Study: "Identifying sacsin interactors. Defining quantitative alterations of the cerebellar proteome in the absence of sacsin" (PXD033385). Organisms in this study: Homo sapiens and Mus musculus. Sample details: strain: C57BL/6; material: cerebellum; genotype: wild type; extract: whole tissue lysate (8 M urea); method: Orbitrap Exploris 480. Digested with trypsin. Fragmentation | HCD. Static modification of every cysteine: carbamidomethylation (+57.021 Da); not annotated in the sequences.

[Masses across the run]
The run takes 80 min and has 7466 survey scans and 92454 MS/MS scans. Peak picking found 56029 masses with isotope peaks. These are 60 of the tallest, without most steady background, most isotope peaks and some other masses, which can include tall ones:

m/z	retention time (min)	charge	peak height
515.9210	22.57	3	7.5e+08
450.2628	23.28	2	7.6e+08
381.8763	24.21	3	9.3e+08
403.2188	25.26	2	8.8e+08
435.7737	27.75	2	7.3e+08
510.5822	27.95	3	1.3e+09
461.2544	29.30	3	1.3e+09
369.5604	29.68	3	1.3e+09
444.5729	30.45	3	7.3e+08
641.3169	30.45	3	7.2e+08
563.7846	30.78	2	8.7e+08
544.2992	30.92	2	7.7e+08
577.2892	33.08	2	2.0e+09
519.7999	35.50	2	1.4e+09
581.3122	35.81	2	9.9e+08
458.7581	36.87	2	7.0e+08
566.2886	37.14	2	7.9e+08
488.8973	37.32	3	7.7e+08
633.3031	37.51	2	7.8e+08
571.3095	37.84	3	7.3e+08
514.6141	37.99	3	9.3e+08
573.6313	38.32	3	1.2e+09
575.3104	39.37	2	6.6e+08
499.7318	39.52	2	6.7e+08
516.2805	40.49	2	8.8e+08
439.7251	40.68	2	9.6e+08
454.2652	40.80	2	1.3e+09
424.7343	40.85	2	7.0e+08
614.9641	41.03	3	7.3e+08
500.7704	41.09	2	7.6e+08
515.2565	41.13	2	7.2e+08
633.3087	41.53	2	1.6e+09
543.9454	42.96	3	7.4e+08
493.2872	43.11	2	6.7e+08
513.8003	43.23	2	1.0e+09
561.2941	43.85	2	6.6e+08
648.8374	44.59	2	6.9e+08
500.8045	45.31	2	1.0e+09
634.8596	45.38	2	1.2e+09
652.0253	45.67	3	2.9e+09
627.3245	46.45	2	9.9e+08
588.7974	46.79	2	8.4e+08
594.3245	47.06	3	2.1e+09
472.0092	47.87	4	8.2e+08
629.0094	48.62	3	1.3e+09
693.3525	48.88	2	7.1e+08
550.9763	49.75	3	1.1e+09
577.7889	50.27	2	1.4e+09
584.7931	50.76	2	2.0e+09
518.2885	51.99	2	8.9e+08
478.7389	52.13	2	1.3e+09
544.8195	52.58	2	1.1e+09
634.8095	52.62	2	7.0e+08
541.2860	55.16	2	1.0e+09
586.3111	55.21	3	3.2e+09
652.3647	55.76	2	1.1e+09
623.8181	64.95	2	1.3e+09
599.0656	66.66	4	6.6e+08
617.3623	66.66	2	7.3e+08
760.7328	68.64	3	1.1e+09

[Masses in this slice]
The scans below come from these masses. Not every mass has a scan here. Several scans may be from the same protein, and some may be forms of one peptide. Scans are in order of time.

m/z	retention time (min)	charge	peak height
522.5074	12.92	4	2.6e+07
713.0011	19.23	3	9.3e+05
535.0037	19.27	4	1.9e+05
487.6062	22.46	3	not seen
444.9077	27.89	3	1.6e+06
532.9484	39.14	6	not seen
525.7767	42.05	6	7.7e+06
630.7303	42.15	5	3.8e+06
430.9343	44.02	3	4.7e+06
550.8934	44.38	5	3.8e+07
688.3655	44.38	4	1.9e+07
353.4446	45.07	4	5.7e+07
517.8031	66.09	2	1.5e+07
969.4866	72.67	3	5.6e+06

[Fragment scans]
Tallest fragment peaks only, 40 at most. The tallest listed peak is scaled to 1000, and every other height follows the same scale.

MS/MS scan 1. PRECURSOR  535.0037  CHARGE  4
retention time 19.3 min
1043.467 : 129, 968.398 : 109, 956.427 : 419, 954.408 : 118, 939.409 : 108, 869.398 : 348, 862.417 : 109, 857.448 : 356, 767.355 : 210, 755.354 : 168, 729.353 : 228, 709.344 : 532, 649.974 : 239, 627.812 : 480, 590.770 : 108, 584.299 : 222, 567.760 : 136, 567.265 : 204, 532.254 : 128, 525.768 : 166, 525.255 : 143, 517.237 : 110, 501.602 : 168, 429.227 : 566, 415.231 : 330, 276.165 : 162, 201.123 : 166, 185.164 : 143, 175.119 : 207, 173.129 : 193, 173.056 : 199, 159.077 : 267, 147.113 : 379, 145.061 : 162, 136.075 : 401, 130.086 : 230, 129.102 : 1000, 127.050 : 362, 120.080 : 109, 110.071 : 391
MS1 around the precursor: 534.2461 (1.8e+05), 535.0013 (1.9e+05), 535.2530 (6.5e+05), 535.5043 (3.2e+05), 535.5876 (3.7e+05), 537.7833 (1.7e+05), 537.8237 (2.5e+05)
ID: GDQELHGDQTRIQEDPNGK [90%]
From: Cell adhesion molecule 3 (Cadm3, Q99N28)
Matched peaks:
1043.467 : 129 <?>, 968.398 : 109 <?>, 956.427 : 419 <?>, 954.408 : 118 <?>, 939.409 : 108 <?>, 869.398 : 348 <?>, 862.417 : 109 <?>, 857.448 : 356 <?>, 767.355 : 210 <?>, 755.354 : 168 <?>, 729.353 : 228 <y13++>, 709.344 : 532 <?>, 649.974 : 239 <?>, 627.812 : 480 <?>, 590.770 : 108 <?>, 584.299 : 222 <?>, 567.760 : 136 <?>, 567.265 : 204 <?>, 532.254 : 128 <y14+++>, 525.768 : 166 <?>, 525.255 : 143 <?>, 517.237 : 110 <?>, 501.602 : 168 <?>, 429.227 : 566 <y11+++>, 415.231 : 330 <y4>, 276.165 : 162 <?>, 201.123 : 166 <?>, 185.164 : 143 <?>, 175.119 : 207 <?>, 173.129 : 193 <?>, 173.056 : 199 <b2>, 159.077 : 267 <?>, 147.113 : 379 <y1>, 145.061 : 162 <a2>, 136.075 : 401 <?>, 130.086 : 230 <y1-NH3>, 129.102 : 1000 <y1-H2O>, 127.050 : 362 <?>, 120.080 : 109 <?>, 110.071 : 391 <imm H>

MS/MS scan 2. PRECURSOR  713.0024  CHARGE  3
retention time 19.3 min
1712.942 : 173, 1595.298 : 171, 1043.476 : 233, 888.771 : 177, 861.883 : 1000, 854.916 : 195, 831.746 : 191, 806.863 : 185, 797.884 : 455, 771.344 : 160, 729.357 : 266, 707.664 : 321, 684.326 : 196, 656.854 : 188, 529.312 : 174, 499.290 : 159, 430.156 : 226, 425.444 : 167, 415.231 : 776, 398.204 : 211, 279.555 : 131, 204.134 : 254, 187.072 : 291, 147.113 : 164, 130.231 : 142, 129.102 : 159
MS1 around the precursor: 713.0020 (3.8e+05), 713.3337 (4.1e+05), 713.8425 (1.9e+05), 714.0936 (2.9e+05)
The same neutral mass as scan 1, at another charge and at about the same time. The peaks in common include scan 1's y1, y4 and y13++.
ID: GDQELHGDQTRIQEDPNGK [90%]
From: Cell adhesion molecule 3 (Cadm3, Q99N28)
Matched peaks:
1712.942 : 173 <?>, 1595.298 : 171 <?>, 1043.476 : 233 <?>, 888.771 : 177 <?>, 861.883 : 1000 <b15++>, 854.916 : 195 <?>, 831.746 : 191 <?>, 806.863 : 185 <?>, 797.884 : 455 <y14++>, 771.344 : 160 <?>, 729.357 : 266 <y13++>, 707.664 : 321 <?>, 684.326 : 196 <?>, 656.854 : 188 <?>, 529.312 : 174 <?>, 499.290 : 159 <?>, 430.156 : 226 <b4>, 425.444 : 167 <?>, 415.231 : 776 <y4>, 398.204 : 211 <y4-NH3>, 279.555 : 131 <?>, 204.134 : 254 <y2>, 187.072 : 291 <?>, 147.113 : 164 <y1>, 130.231 : 142 <?>, 129.102 : 159 <y1-H2O>

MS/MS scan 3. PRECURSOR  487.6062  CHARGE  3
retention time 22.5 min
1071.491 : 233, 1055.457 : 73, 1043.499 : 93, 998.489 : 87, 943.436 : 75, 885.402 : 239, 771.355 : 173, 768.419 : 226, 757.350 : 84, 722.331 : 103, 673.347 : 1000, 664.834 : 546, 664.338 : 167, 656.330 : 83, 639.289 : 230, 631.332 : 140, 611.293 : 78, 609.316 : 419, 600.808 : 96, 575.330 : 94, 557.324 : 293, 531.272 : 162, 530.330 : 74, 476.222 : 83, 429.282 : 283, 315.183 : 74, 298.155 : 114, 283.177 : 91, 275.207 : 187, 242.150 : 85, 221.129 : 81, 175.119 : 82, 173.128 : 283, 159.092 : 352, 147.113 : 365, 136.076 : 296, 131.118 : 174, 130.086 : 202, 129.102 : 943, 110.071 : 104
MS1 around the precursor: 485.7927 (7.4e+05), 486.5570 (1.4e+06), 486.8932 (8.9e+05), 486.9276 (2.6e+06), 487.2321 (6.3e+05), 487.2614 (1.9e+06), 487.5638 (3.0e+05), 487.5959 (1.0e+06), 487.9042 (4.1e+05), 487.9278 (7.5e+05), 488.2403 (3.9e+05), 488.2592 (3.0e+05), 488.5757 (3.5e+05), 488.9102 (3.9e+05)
ID: VRIMGPNYTPGKK [99%]
From: Elongation factor 2 (Eef2, P58252)
Matched peaks:
1071.491 : 233 <?>, 1055.457 : 73 <?>, 1043.499 : 93 <?>, 998.489 : 87 <?>, 943.436 : 75 <?>, 885.402 : 239 <?>, 771.355 : 173 <?>, 768.419 : 226 <b7>, 757.350 : 84 <?>, 722.331 : 103 <?>, 673.347 : 1000 <?>, 664.834 : 546 <?>, 664.338 : 167 <?>, 656.330 : 83 <?>, 639.289 : 230 <?>, 631.332 : 140 <?>, 611.293 : 78 <?>, 609.316 : 419 <?>, 600.808 : 96 <?>, 575.330 : 94 <?>, 557.324 : 293 <b5>, 531.272 : 162 <?>, 530.330 : 74 <y5>, 476.222 : 83 <?>, 429.282 : 283 <y4>, 315.183 : 74 <?>, 298.155 : 114 <?>, 283.177 : 91 <internal-PGK>, 275.207 : 187 <y2>, 242.150 : 85 <?>, 221.129 : 81 <?>, 175.119 : 82 <?>, 173.128 : 283 <?>, 159.092 : 352 <?>, 147.113 : 365 <y1>, 136.076 : 296 <imm Y>, 131.118 : 174 <?>, 130.086 : 202 <y1-NH3>, 129.102 : 943 <y1-H2O>, 110.071 : 104 <?>

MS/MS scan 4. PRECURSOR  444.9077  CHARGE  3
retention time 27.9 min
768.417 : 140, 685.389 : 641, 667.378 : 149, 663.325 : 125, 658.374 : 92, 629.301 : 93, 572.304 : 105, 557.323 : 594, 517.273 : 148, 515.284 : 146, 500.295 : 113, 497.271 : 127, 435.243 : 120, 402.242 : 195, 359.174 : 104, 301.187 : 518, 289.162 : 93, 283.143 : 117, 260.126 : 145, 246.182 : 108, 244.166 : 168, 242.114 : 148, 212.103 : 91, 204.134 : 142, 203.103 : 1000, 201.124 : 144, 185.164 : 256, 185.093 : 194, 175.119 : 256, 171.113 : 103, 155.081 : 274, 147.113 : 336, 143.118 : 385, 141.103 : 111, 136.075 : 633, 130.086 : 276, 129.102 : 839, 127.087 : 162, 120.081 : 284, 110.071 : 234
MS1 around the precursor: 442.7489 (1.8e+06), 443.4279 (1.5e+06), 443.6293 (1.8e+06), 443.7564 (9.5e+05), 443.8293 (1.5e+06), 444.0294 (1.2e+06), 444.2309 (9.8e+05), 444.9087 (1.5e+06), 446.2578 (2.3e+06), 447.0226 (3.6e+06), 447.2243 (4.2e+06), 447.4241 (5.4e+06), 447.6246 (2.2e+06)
Against scan 3, this peptide measures about 128.10 Da lighter. The peaks in common include scan 3's b5, b7 and y1. Shifted by that mass: scan 3's y4 to 301.187 (y3 here).
ID: VRIMGPNYTPGK [99%]
From: Elongation factor 2 (Eef2, P58252)
Matched peaks:
768.417 : 140 <b7>, 685.389 : 641 <?>, 667.378 : 149 <?>, 663.325 : 125 <?>, 658.374 : 92 <?>, 629.301 : 93 <?>, 572.304 : 105 <?>, 557.323 : 594 <b5>, 517.273 : 148 <?>, 515.284 : 146 <?>, 500.295 : 113 <?>, 497.271 : 127 <?>, 435.243 : 120 <?>, 402.242 : 195 <?>, 359.174 : 104 <?>, 301.187 : 518 <y3>, 289.162 : 93 <?>, 283.143 : 117 <?>, 260.126 : 145 <?>, 246.182 : 108 <?>, 244.166 : 168 <?>, 242.114 : 148 <?>, 212.103 : 91 <?>, 204.134 : 142 <y2>, 203.103 : 1000 <?>, 201.124 : 144 <?>, 185.164 : 256 <?>, 185.093 : 194 <?>, 175.119 : 256 <?>, 171.113 : 103 <?>, 155.081 : 274 <?>, 147.113 : 336 <y1>, 143.118 : 385 <?>, 141.103 : 111 <?>, 136.075 : 633 <imm Y>, 130.086 : 276 <y1-NH3>, 129.102 : 839 <y1-H2O>, 127.087 : 162 <?>, 120.081 : 284 <b2-NH3++>, 110.071 : 234 <?>

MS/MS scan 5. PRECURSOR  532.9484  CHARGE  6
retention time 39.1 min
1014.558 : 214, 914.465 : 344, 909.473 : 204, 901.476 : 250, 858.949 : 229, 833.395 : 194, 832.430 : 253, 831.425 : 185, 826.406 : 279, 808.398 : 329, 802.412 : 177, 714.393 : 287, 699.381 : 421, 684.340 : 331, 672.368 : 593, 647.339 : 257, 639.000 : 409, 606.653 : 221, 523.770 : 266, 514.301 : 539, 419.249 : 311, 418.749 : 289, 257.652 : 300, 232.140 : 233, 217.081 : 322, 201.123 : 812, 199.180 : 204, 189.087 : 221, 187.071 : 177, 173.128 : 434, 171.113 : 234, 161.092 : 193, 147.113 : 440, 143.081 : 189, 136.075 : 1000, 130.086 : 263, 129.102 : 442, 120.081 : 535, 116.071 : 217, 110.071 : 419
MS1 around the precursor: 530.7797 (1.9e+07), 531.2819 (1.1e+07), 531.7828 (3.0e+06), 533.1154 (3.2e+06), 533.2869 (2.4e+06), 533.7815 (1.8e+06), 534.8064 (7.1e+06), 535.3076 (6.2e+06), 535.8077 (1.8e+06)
ID: STSQRIEVLYTPTAMIRPEPAHPREGQK [90%]
From: Cell adhesion molecule 3 (Cadm3, Q99N28)
Matched peaks:
1014.558 : 214 <b9>, 914.465 : 344 <?>, 909.473 : 204 <y16++>, 901.476 : 250 <b8>, 858.949 : 229 <y15++>, 833.395 : 194 <?>, 832.430 : 253 <?>, 831.425 : 185 <b15-NH3++>, 826.406 : 279 <?>, 808.398 : 329 <?>, 802.412 : 177 <b7>, 714.393 : 287 <y6>, 699.381 : 421 <?>, 684.340 : 331 <?>, 672.368 : 593 <?>, 647.339 : 257 <?>, 639.000 : 409 <y17+++>, 606.653 : 221 <y16+++>, 523.770 : 266 <?>, 514.301 : 539 <?>, 419.249 : 311 <?>, 418.749 : 289 <?>, 257.652 : 300 <?>, 232.140 : 233 <?>, 217.081 : 322 <?>, 201.123 : 812 <?>, 199.180 : 204 <?>, 189.087 : 221 <b2>, 187.071 : 177 <?>, 173.128 : 434 <?>, 171.113 : 234 <?>, 161.092 : 193 <a2>, 147.113 : 440 <y1>, 143.081 : 189 <?>, 136.075 : 1000 <imm Y>, 130.086 : 263 <y1-NH3>, 129.102 : 442 <y1-H2O>, 120.081 : 535 <?>, 116.071 : 217 <?>, 110.071 : 419 <imm H>

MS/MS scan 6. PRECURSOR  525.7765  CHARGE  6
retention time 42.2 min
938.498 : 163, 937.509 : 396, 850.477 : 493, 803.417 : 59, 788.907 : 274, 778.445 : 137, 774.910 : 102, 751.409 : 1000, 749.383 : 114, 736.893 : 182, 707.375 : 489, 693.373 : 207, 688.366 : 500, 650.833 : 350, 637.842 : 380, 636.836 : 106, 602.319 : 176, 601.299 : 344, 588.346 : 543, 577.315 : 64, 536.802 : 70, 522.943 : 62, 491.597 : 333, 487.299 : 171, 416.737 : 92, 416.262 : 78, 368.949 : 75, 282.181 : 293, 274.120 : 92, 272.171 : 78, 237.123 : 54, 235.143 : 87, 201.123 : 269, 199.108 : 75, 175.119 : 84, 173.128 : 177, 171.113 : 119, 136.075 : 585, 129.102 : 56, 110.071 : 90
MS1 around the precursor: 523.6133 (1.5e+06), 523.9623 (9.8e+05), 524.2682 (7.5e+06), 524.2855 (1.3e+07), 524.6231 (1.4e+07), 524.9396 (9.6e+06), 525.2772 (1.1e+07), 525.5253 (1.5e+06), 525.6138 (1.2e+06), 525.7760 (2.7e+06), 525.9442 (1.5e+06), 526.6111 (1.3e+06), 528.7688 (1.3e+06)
ID: GADRSTSQRIEVLYTPTAMIRPEPAHPR [99%]
From: Cell adhesion molecule 3 (Cadm3, Q99N28)
Matched peaks:
938.498 : 163 <?>, 937.509 : 396 <?>, 850.477 : 493 <?>, 803.417 : 59 <y7>, 788.907 : 274 <b14++>, 778.445 : 137 <?>, 774.910 : 102 <?>, 751.409 : 1000 <?>, 749.383 : 114 <?>, 736.893 : 182 <y13++>, 707.375 : 489 <b13++>, 693.373 : 207 <?>, 688.366 : 500 <y12++>, 650.833 : 350 <b12++>, 637.842 : 380 <y11++>, 636.836 : 106 <?>, 602.319 : 176 <y10++>, 601.299 : 344 <b11++>, 588.346 : 543 <?>, 577.315 : 64 <y5>, 536.802 : 70 <y9++>, 522.943 : 62 <prec-NH3^6>, 491.597 : 333 <y13+++>, 487.299 : 171 <?>, 416.737 : 92 <?>, 416.262 : 78 <?>, 368.949 : 75 <?>, 282.181 : 293 <?>, 274.120 : 92 <?>, 272.171 : 78 <y2>, 237.123 : 54 <?>, 235.143 : 87 <?>, 201.123 : 269 <?>, 199.108 : 75 <internal-TP>, 175.119 : 84 <y1>, 173.128 : 177 <?>, 171.113 : 119 <internal-TP-CO>, 136.075 : 585 <imm Y>, 129.102 : 56 <?>, 110.071 : 90 <imm H>
Probably mixed in: LSVYTALQR (2+, m/z 525.80): 201.123 b2; 416.262 y3; 487.299 y4; 588.346 y5; 751.409 y6; 850.477 y7; 937.509 y8

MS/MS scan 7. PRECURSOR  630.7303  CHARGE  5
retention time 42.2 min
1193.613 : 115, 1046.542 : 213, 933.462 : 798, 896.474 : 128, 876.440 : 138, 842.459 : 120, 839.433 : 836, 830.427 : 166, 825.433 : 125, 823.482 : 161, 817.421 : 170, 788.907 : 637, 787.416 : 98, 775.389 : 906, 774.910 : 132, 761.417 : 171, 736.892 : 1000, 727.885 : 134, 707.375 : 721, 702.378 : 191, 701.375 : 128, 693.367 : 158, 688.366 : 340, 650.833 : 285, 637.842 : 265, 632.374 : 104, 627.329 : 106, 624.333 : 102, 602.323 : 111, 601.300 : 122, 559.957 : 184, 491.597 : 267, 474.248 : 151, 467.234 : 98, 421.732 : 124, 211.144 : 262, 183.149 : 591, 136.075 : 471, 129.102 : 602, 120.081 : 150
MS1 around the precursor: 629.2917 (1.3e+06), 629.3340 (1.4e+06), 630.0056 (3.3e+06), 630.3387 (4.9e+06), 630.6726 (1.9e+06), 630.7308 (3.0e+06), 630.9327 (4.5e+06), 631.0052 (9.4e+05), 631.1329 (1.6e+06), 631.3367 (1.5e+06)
Same neutral mass as scan 6, at another charge and at about the same time. Shared peaks include that scan's b12++, b13++, b14++, y10++, y11++, y12++, y13++ and y13+++.
ID: GADRSTSQRIEVLYTPTAMIRPEPAHPR [90%]
From: Cell adhesion molecule 3 (Cadm3, Q99N28)
Matched peaks:
1193.613 : 115 <?>, 1046.542 : 213 <?>, 933.462 : 798 <?>, 896.474 : 128 <?>, 876.440 : 138 <?>, 842.459 : 120 <?>, 839.433 : 836 <b15++>, 830.427 : 166 <b15-H2O++>, 825.433 : 125 <?>, 823.482 : 161 <?>, 817.421 : 170 <?>, 788.907 : 637 <b14++>, 787.416 : 98 <y14++>, 775.389 : 906 <?>, 774.910 : 132 <?>, 761.417 : 171 <?>, 736.892 : 1000 <y13++>, 727.885 : 134 <y13-H2O++>, 707.375 : 721 <b13++>, 702.378 : 191 <?>, 701.375 : 128 <?>, 693.367 : 158 <y18+++>, 688.366 : 340 <y12++>, 650.833 : 285 <b12++>, 637.842 : 265 <y11++>, 632.374 : 104 <?>, 627.329 : 106 <prec-NH3^5>, 624.333 : 102 <?>, 602.323 : 111 <y10++>, 601.300 : 122 <b11++>, 559.957 : 184 <b15+++>, 491.597 : 267 <y13+++>, 474.248 : 151 <?>, 467.234 : 98 <?>, 421.732 : 124 <?>, 211.144 : 262 <?>, 183.149 : 591 <?>, 136.075 : 471 <imm Y>, 129.102 : 602 <?>, 120.081 : 150 <?>

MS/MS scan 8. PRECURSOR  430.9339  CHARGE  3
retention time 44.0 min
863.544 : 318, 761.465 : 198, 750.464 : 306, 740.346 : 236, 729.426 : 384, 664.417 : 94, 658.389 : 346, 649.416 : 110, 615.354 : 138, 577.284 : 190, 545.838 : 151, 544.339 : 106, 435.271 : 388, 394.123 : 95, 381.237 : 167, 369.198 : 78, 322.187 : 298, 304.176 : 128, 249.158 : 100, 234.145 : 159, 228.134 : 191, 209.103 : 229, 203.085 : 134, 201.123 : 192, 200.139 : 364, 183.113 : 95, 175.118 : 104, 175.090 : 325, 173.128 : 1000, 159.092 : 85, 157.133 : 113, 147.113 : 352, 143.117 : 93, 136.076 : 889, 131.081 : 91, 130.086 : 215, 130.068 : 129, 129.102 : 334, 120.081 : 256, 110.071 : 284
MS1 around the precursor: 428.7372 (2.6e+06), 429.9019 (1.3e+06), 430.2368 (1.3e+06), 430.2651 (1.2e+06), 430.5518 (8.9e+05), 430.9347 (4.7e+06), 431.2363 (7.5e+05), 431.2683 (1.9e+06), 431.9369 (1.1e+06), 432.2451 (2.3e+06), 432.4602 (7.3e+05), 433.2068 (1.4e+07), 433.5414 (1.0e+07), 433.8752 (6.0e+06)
ID: SLNILTAFRKK [99%]
From: Endoplasmic reticulum resident protein 29 (Erp29, P57759)
Matched peaks:
863.544 : 318 <y7>, 761.465 : 198 <?>, 750.464 : 306 <y6>, 740.346 : 236 <?>, 729.426 : 384 <?>, 664.417 : 94 <?>, 658.389 : 346 <?>, 649.416 : 110 <y5>, 615.354 : 138 <?>, 577.284 : 190 <?>, 545.838 : 151 <y9++>, 544.339 : 106 <?>, 435.271 : 388 <?>, 394.123 : 95 <?>, 381.237 : 167 <?>, 369.198 : 78 <?>, 322.187 : 298 <?>, 304.176 : 128 <?>, 249.158 : 100 <?>, 234.145 : 159 <?>, 228.134 : 191 <?>, 209.103 : 229 <?>, 203.085 : 134 <?>, 201.123 : 192 <b2>, 200.139 : 364 <?>, 183.113 : 95 <b2-H2O>, 175.118 : 104 <?>, 175.090 : 325 <?>, 173.128 : 1000 <a2>, 159.092 : 85 <?>, 157.133 : 113 <?>, 147.113 : 352 <y1>, 143.117 : 93 <?>, 136.076 : 889 <?>, 131.081 : 91 <?>, 130.086 : 215 <y1-NH3>, 130.068 : 129 <?>, 129.102 : 334 <y1-H2O>, 120.081 : 256 <imm F>, 110.071 : 284 <?>
Probably mixed in: HALIIYDDLSK (3+, m/z 429.90): 209.103 b2; 234.145 y2; 322.187 b3; 435.271 b4; 577.284 y5; 740.346 y6

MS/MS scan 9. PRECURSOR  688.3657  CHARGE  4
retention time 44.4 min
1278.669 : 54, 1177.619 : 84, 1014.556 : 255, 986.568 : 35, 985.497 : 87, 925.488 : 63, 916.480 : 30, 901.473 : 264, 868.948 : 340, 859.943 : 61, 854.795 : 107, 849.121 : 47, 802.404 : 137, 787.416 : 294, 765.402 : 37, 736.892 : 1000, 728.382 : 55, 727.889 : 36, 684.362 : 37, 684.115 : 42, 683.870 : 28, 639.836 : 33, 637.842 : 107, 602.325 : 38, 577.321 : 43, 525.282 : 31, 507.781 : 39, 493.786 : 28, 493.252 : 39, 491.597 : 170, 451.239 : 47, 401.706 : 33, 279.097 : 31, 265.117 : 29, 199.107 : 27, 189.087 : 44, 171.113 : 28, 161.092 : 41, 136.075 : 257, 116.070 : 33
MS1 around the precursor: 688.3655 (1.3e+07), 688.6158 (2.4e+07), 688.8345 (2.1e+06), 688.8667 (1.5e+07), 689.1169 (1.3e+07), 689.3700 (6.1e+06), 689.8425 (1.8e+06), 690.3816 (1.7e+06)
Against scan 7, the neutral mass is about 399.18 Da lighter. The peaks in common include that scan's y10++, y11++, y13++, y13+++ and y14++. Moved by the same mass, divided by the ion's charge: that scan's b11++ to 401.706 (b7++ here), b12++ to 451.239 (b8++ here), b13++ to 507.781 (b9++ here), b15++ to 639.836 (b11++ here).
ID: STSQRIEVLYTPTAMIRPEPAHPR [90%]
From: Cell adhesion molecule 3 (Cadm3, Q99N28)
Matched peaks:
1278.669 : 54 <b11>, 1177.619 : 84 <b10>, 1014.556 : 255 <b9>, 986.568 : 35 <a9>, 985.497 : 87 <?>, 925.488 : 63 <y16++>, 916.480 : 30 <y16-H2O++>, 901.473 : 264 <b8>, 868.948 : 340 <y15++>, 859.943 : 61 <y15-H2O++>, 854.795 : 107 <y22+++>, 849.121 : 47 <?>, 802.404 : 137 <b7>, 787.416 : 294 <y14++>, 765.402 : 37 <b14-H2O++>, 736.892 : 1000 <y13++>, 728.382 : 55 <y13-NH3++>, 727.889 : 36 <y13-H2O++>, 684.362 : 37 <?>, 684.115 : 42 <?>, 683.870 : 28 <?>, 639.836 : 33 <b11++>, 637.842 : 107 <y11++>, 602.325 : 38 <y10++>, 577.321 : 43 <y5>, 525.282 : 31 <y14+++>, 507.781 : 39 <b9++>, 493.786 : 28 <?>, 493.252 : 39 <?>, 491.597 : 170 <y13+++>, 451.239 : 47 <b8++>, 401.706 : 33 <b7++>, 279.097 : 31 <?>, 265.117 : 29 <internal-YT>, 199.107 : 27 <internal-TP>, 189.087 : 44 <b2>, 171.113 : 28 <internal-TP-CO>, 161.092 : 41 <a2>, 136.075 : 257 <imm Y>, 116.070 : 33 <?>

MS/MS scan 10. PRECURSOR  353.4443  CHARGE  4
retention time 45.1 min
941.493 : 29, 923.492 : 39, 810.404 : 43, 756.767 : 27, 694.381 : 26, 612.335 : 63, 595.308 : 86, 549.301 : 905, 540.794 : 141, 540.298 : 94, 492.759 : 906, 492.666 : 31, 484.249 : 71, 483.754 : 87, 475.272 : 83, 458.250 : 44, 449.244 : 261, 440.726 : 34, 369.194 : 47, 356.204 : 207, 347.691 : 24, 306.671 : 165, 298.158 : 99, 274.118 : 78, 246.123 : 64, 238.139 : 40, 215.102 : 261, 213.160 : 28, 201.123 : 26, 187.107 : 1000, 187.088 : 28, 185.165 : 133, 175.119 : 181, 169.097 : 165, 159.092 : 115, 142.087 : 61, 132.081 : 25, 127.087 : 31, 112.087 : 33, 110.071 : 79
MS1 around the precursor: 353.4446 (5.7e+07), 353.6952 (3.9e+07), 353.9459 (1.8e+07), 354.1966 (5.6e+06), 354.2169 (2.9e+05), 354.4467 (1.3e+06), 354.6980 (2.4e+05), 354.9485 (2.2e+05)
ID: VDVLSWVHGSRR [99%]
From: Glutathione hydrolase 7 (Ggt7, Q99JP7)
Matched peaks:
941.493 : 29 <?>, 923.492 : 39 <?>, 810.404 : 43 <?>, 756.767 : 27 <?>, 694.381 : 26 <y6-NH3>, 612.335 : 63 <y5>, 595.308 : 86 <y5-NH3>, 549.301 : 905 <y9++>, 540.794 : 141 <?>, 540.298 : 94 <y9-H2O++>, 492.759 : 906 <y8++>, 492.666 : 31 <?>, 484.249 : 71 <y8-NH3++>, 483.754 : 87 <y8-H2O++>, 475.272 : 83 <y4>, 458.250 : 44 <y4-NH3>, 449.244 : 261 <y7++>, 440.726 : 34 <y7-NH3++>, 369.194 : 47 <?>, 356.204 : 207 <y6++>, 347.691 : 24 <y6-NH3++>, 306.671 : 165 <y5++>, 298.158 : 99 <y5-NH3++>, 274.118 : 78 <internal-SW>, 246.123 : 64 <internal-SW-CO>, 238.139 : 40 <y4++>, 215.102 : 261 <b2>, 213.160 : 28 <internal-VL>, 201.123 : 26 <internal-LS>, 187.107 : 1000 <a2>, 187.088 : 28 <?>, 185.165 : 133 <internal-VL-CO>, 175.119 : 181 <y1>, 169.097 : 165 <?>, 159.092 : 115 <imm W>, 142.087 : 61 <?>, 132.081 : 25 <?>, 127.087 : 31 <?>, 112.087 : 33 <imm R-NH3>, 110.071 : 79 <imm H>

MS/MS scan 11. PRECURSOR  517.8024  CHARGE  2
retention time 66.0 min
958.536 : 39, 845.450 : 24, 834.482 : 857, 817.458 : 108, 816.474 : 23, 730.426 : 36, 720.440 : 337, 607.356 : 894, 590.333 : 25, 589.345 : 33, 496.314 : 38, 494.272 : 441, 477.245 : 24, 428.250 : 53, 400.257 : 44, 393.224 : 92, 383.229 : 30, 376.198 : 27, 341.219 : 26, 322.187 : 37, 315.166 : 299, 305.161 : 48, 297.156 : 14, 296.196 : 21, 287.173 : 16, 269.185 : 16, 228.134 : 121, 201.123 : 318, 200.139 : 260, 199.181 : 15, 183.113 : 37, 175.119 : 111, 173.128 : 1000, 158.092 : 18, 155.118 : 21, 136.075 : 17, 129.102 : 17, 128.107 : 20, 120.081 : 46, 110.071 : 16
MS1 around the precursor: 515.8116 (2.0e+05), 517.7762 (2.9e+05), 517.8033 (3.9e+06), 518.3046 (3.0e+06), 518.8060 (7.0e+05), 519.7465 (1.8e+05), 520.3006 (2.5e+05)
Relative to scan 8, the neutral mass is about 256.19 Da lighter. Shared peaks include that scan's b2. Moved by the same mass: that scan's y5 to 393.224 (y3 here), y6 to 494.272 (y4 here), y7 to 607.356 (y5 here).
ID: SLNILTAFR [99%]
From: Endoplasmic reticulum resident protein 29 (Erp29, P57759)
Matched peaks:
958.536 : 39 <?>, 845.450 : 24 <?>, 834.482 : 857 <y7>, 817.458 : 108 <y7-NH3>, 816.474 : 23 <y7-H2O>, 730.426 : 36 <?>, 720.440 : 337 <y6>, 607.356 : 894 <y5>, 590.333 : 25 <y5-NH3>, 589.345 : 33 <y5-H2O>, 496.314 : 38 <?>, 494.272 : 441 <y4>, 477.245 : 24 <y4-NH3>, 428.250 : 53 <b4>, 400.257 : 44 <a4>, 393.224 : 92 <y3>, 383.229 : 30 <?>, 376.198 : 27 <y3-NH3>, 341.219 : 26 <internal-LNI>, 322.187 : 37 <y2>, 315.166 : 299 <b3>, 305.161 : 48 <y2-NH3>, 297.156 : 14 <b3-H2O>, 296.196 : 21 <?>, 287.173 : 16 <a3>, 269.185 : 16 <?>, 228.134 : 121 <internal-LN>, 201.123 : 318 <b2>, 200.139 : 260 <internal-LN-CO>, 199.181 : 15 <?>, 183.113 : 37 <b2-H2O>, 175.119 : 111 <y1>, 173.128 : 1000 <a2>, 158.092 : 18 <y1-NH3>, 155.118 : 21 <?>, 136.075 : 17 <?>, 129.102 : 17 <?>, 128.107 : 20 <?>, 120.081 : 46 <imm F>, 110.071 : 16 <?>

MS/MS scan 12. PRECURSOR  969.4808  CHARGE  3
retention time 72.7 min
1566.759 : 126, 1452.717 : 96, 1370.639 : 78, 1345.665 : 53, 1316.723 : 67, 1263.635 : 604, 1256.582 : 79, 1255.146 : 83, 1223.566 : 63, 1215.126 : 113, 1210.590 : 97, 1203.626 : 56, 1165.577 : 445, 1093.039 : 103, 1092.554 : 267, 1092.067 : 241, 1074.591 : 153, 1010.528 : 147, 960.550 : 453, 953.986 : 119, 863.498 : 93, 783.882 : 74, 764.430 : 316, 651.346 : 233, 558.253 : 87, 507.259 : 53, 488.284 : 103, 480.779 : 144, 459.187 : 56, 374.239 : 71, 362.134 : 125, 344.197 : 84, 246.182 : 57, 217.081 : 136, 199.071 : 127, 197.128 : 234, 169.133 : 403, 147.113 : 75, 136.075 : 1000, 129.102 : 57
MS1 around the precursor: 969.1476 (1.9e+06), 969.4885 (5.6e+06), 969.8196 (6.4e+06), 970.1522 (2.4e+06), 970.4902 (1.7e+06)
ID: ESYPVFYLFRDGDLENPVLYNGAVK selected as M+1 [99%]
From: Endoplasmic reticulum resident protein 29 (Erp29, P57759)
Matched peaks:
1566.759 : 126 <?>, 1452.717 : 96 <?>, 1370.639 : 78 <?>, 1345.665 : 53 <?>, 1316.723 : 67 <y12>, 1263.635 : 604 <?>, 1256.582 : 79 <?>, 1255.146 : 83 <y22-NH3++>, 1223.566 : 63 <?>, 1215.126 : 113 <y21++>, 1210.590 : 97 <?>, 1203.626 : 56 <y11>, 1165.577 : 445 <?>, 1093.039 : 103 <?>, 1092.554 : 267 <?>, 1092.067 : 241 <y19++>, 1074.591 : 153 <y10>, 1010.528 : 147 <y18++>, 960.550 : 453 <y9>, 953.986 : 119 <y17++>, 863.498 : 93 <y8>, 783.882 : 74 <?>, 764.430 : 316 <y7>, 651.346 : 233 <y6>, 558.253 : 87 <b5-H2O>, 507.259 : 53 <internal-YPVF>, 488.284 : 103 <y5>, 480.779 : 144 <y9++>, 459.187 : 56 <b4-H2O>, 374.239 : 71 <y4>, 362.134 : 125 <b3-H2O>, 344.197 : 84 <internal-PVF>, 246.182 : 57 <y2>, 217.081 : 136 <b2>, 199.071 : 127 <b2-H2O>, 197.128 : 234 <internal-PV>, 169.133 : 403 <internal-PV-CO>, 147.113 : 75 <y1>, 136.075 : 1000 <imm Y>, 129.102 : 57 <y1-H2O>

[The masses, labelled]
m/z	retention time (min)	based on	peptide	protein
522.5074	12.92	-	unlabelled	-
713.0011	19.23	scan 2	GDQELHGDQTRIQEDPNGK	Cadm3
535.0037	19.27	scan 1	GDQELHGDQTRIQEDPNGK	Cadm3
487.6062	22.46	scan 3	VRIMGPNYTPGKK	Eef2
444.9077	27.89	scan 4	VRIMGPNYTPGK	Eef2
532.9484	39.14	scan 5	STSQRIEVLYTPTAMIRPEPAHPREGQK	Cadm3
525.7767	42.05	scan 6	GADRSTSQRIEVLYTPTAMIRPEPAHPR	Cadm3
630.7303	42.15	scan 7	GADRSTSQRIEVLYTPTAMIRPEPAHPR	Cadm3
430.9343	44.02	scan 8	SLNILTAFRKK	Erp29
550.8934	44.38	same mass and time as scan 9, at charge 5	STSQRIEVLYTPTAMIRPEPAHPR	Cadm3
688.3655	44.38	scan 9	STSQRIEVLYTPTAMIRPEPAHPR	Cadm3
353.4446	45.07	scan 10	VDVLSWVHGSRR	Ggt7
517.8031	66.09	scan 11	SLNILTAFR	Erp29
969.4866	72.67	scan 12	ESYPVFYLFRDGDLENPVLYNGAVK selected as M+1	Erp29

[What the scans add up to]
- Scans 1, 2, 5, 6, 7 and 9: 4 peptides of Cell adhesion molecule 3 (Cadm3, Q99N28). These scans cover residues 166-184 and 216-247 of its 396 residues.
- Scans 3 and 4: 2 peptides of Elongation factor 2 (Eef2, P58252). These scans cover residues 427-439 of its 858 residues.
- Scans 8, 11 and 12: 3 peptides of Endoplasmic reticulum resident protein 29 (Erp29, P57759). These scans cover residues 115-139 and 245-255 of its 262 residues.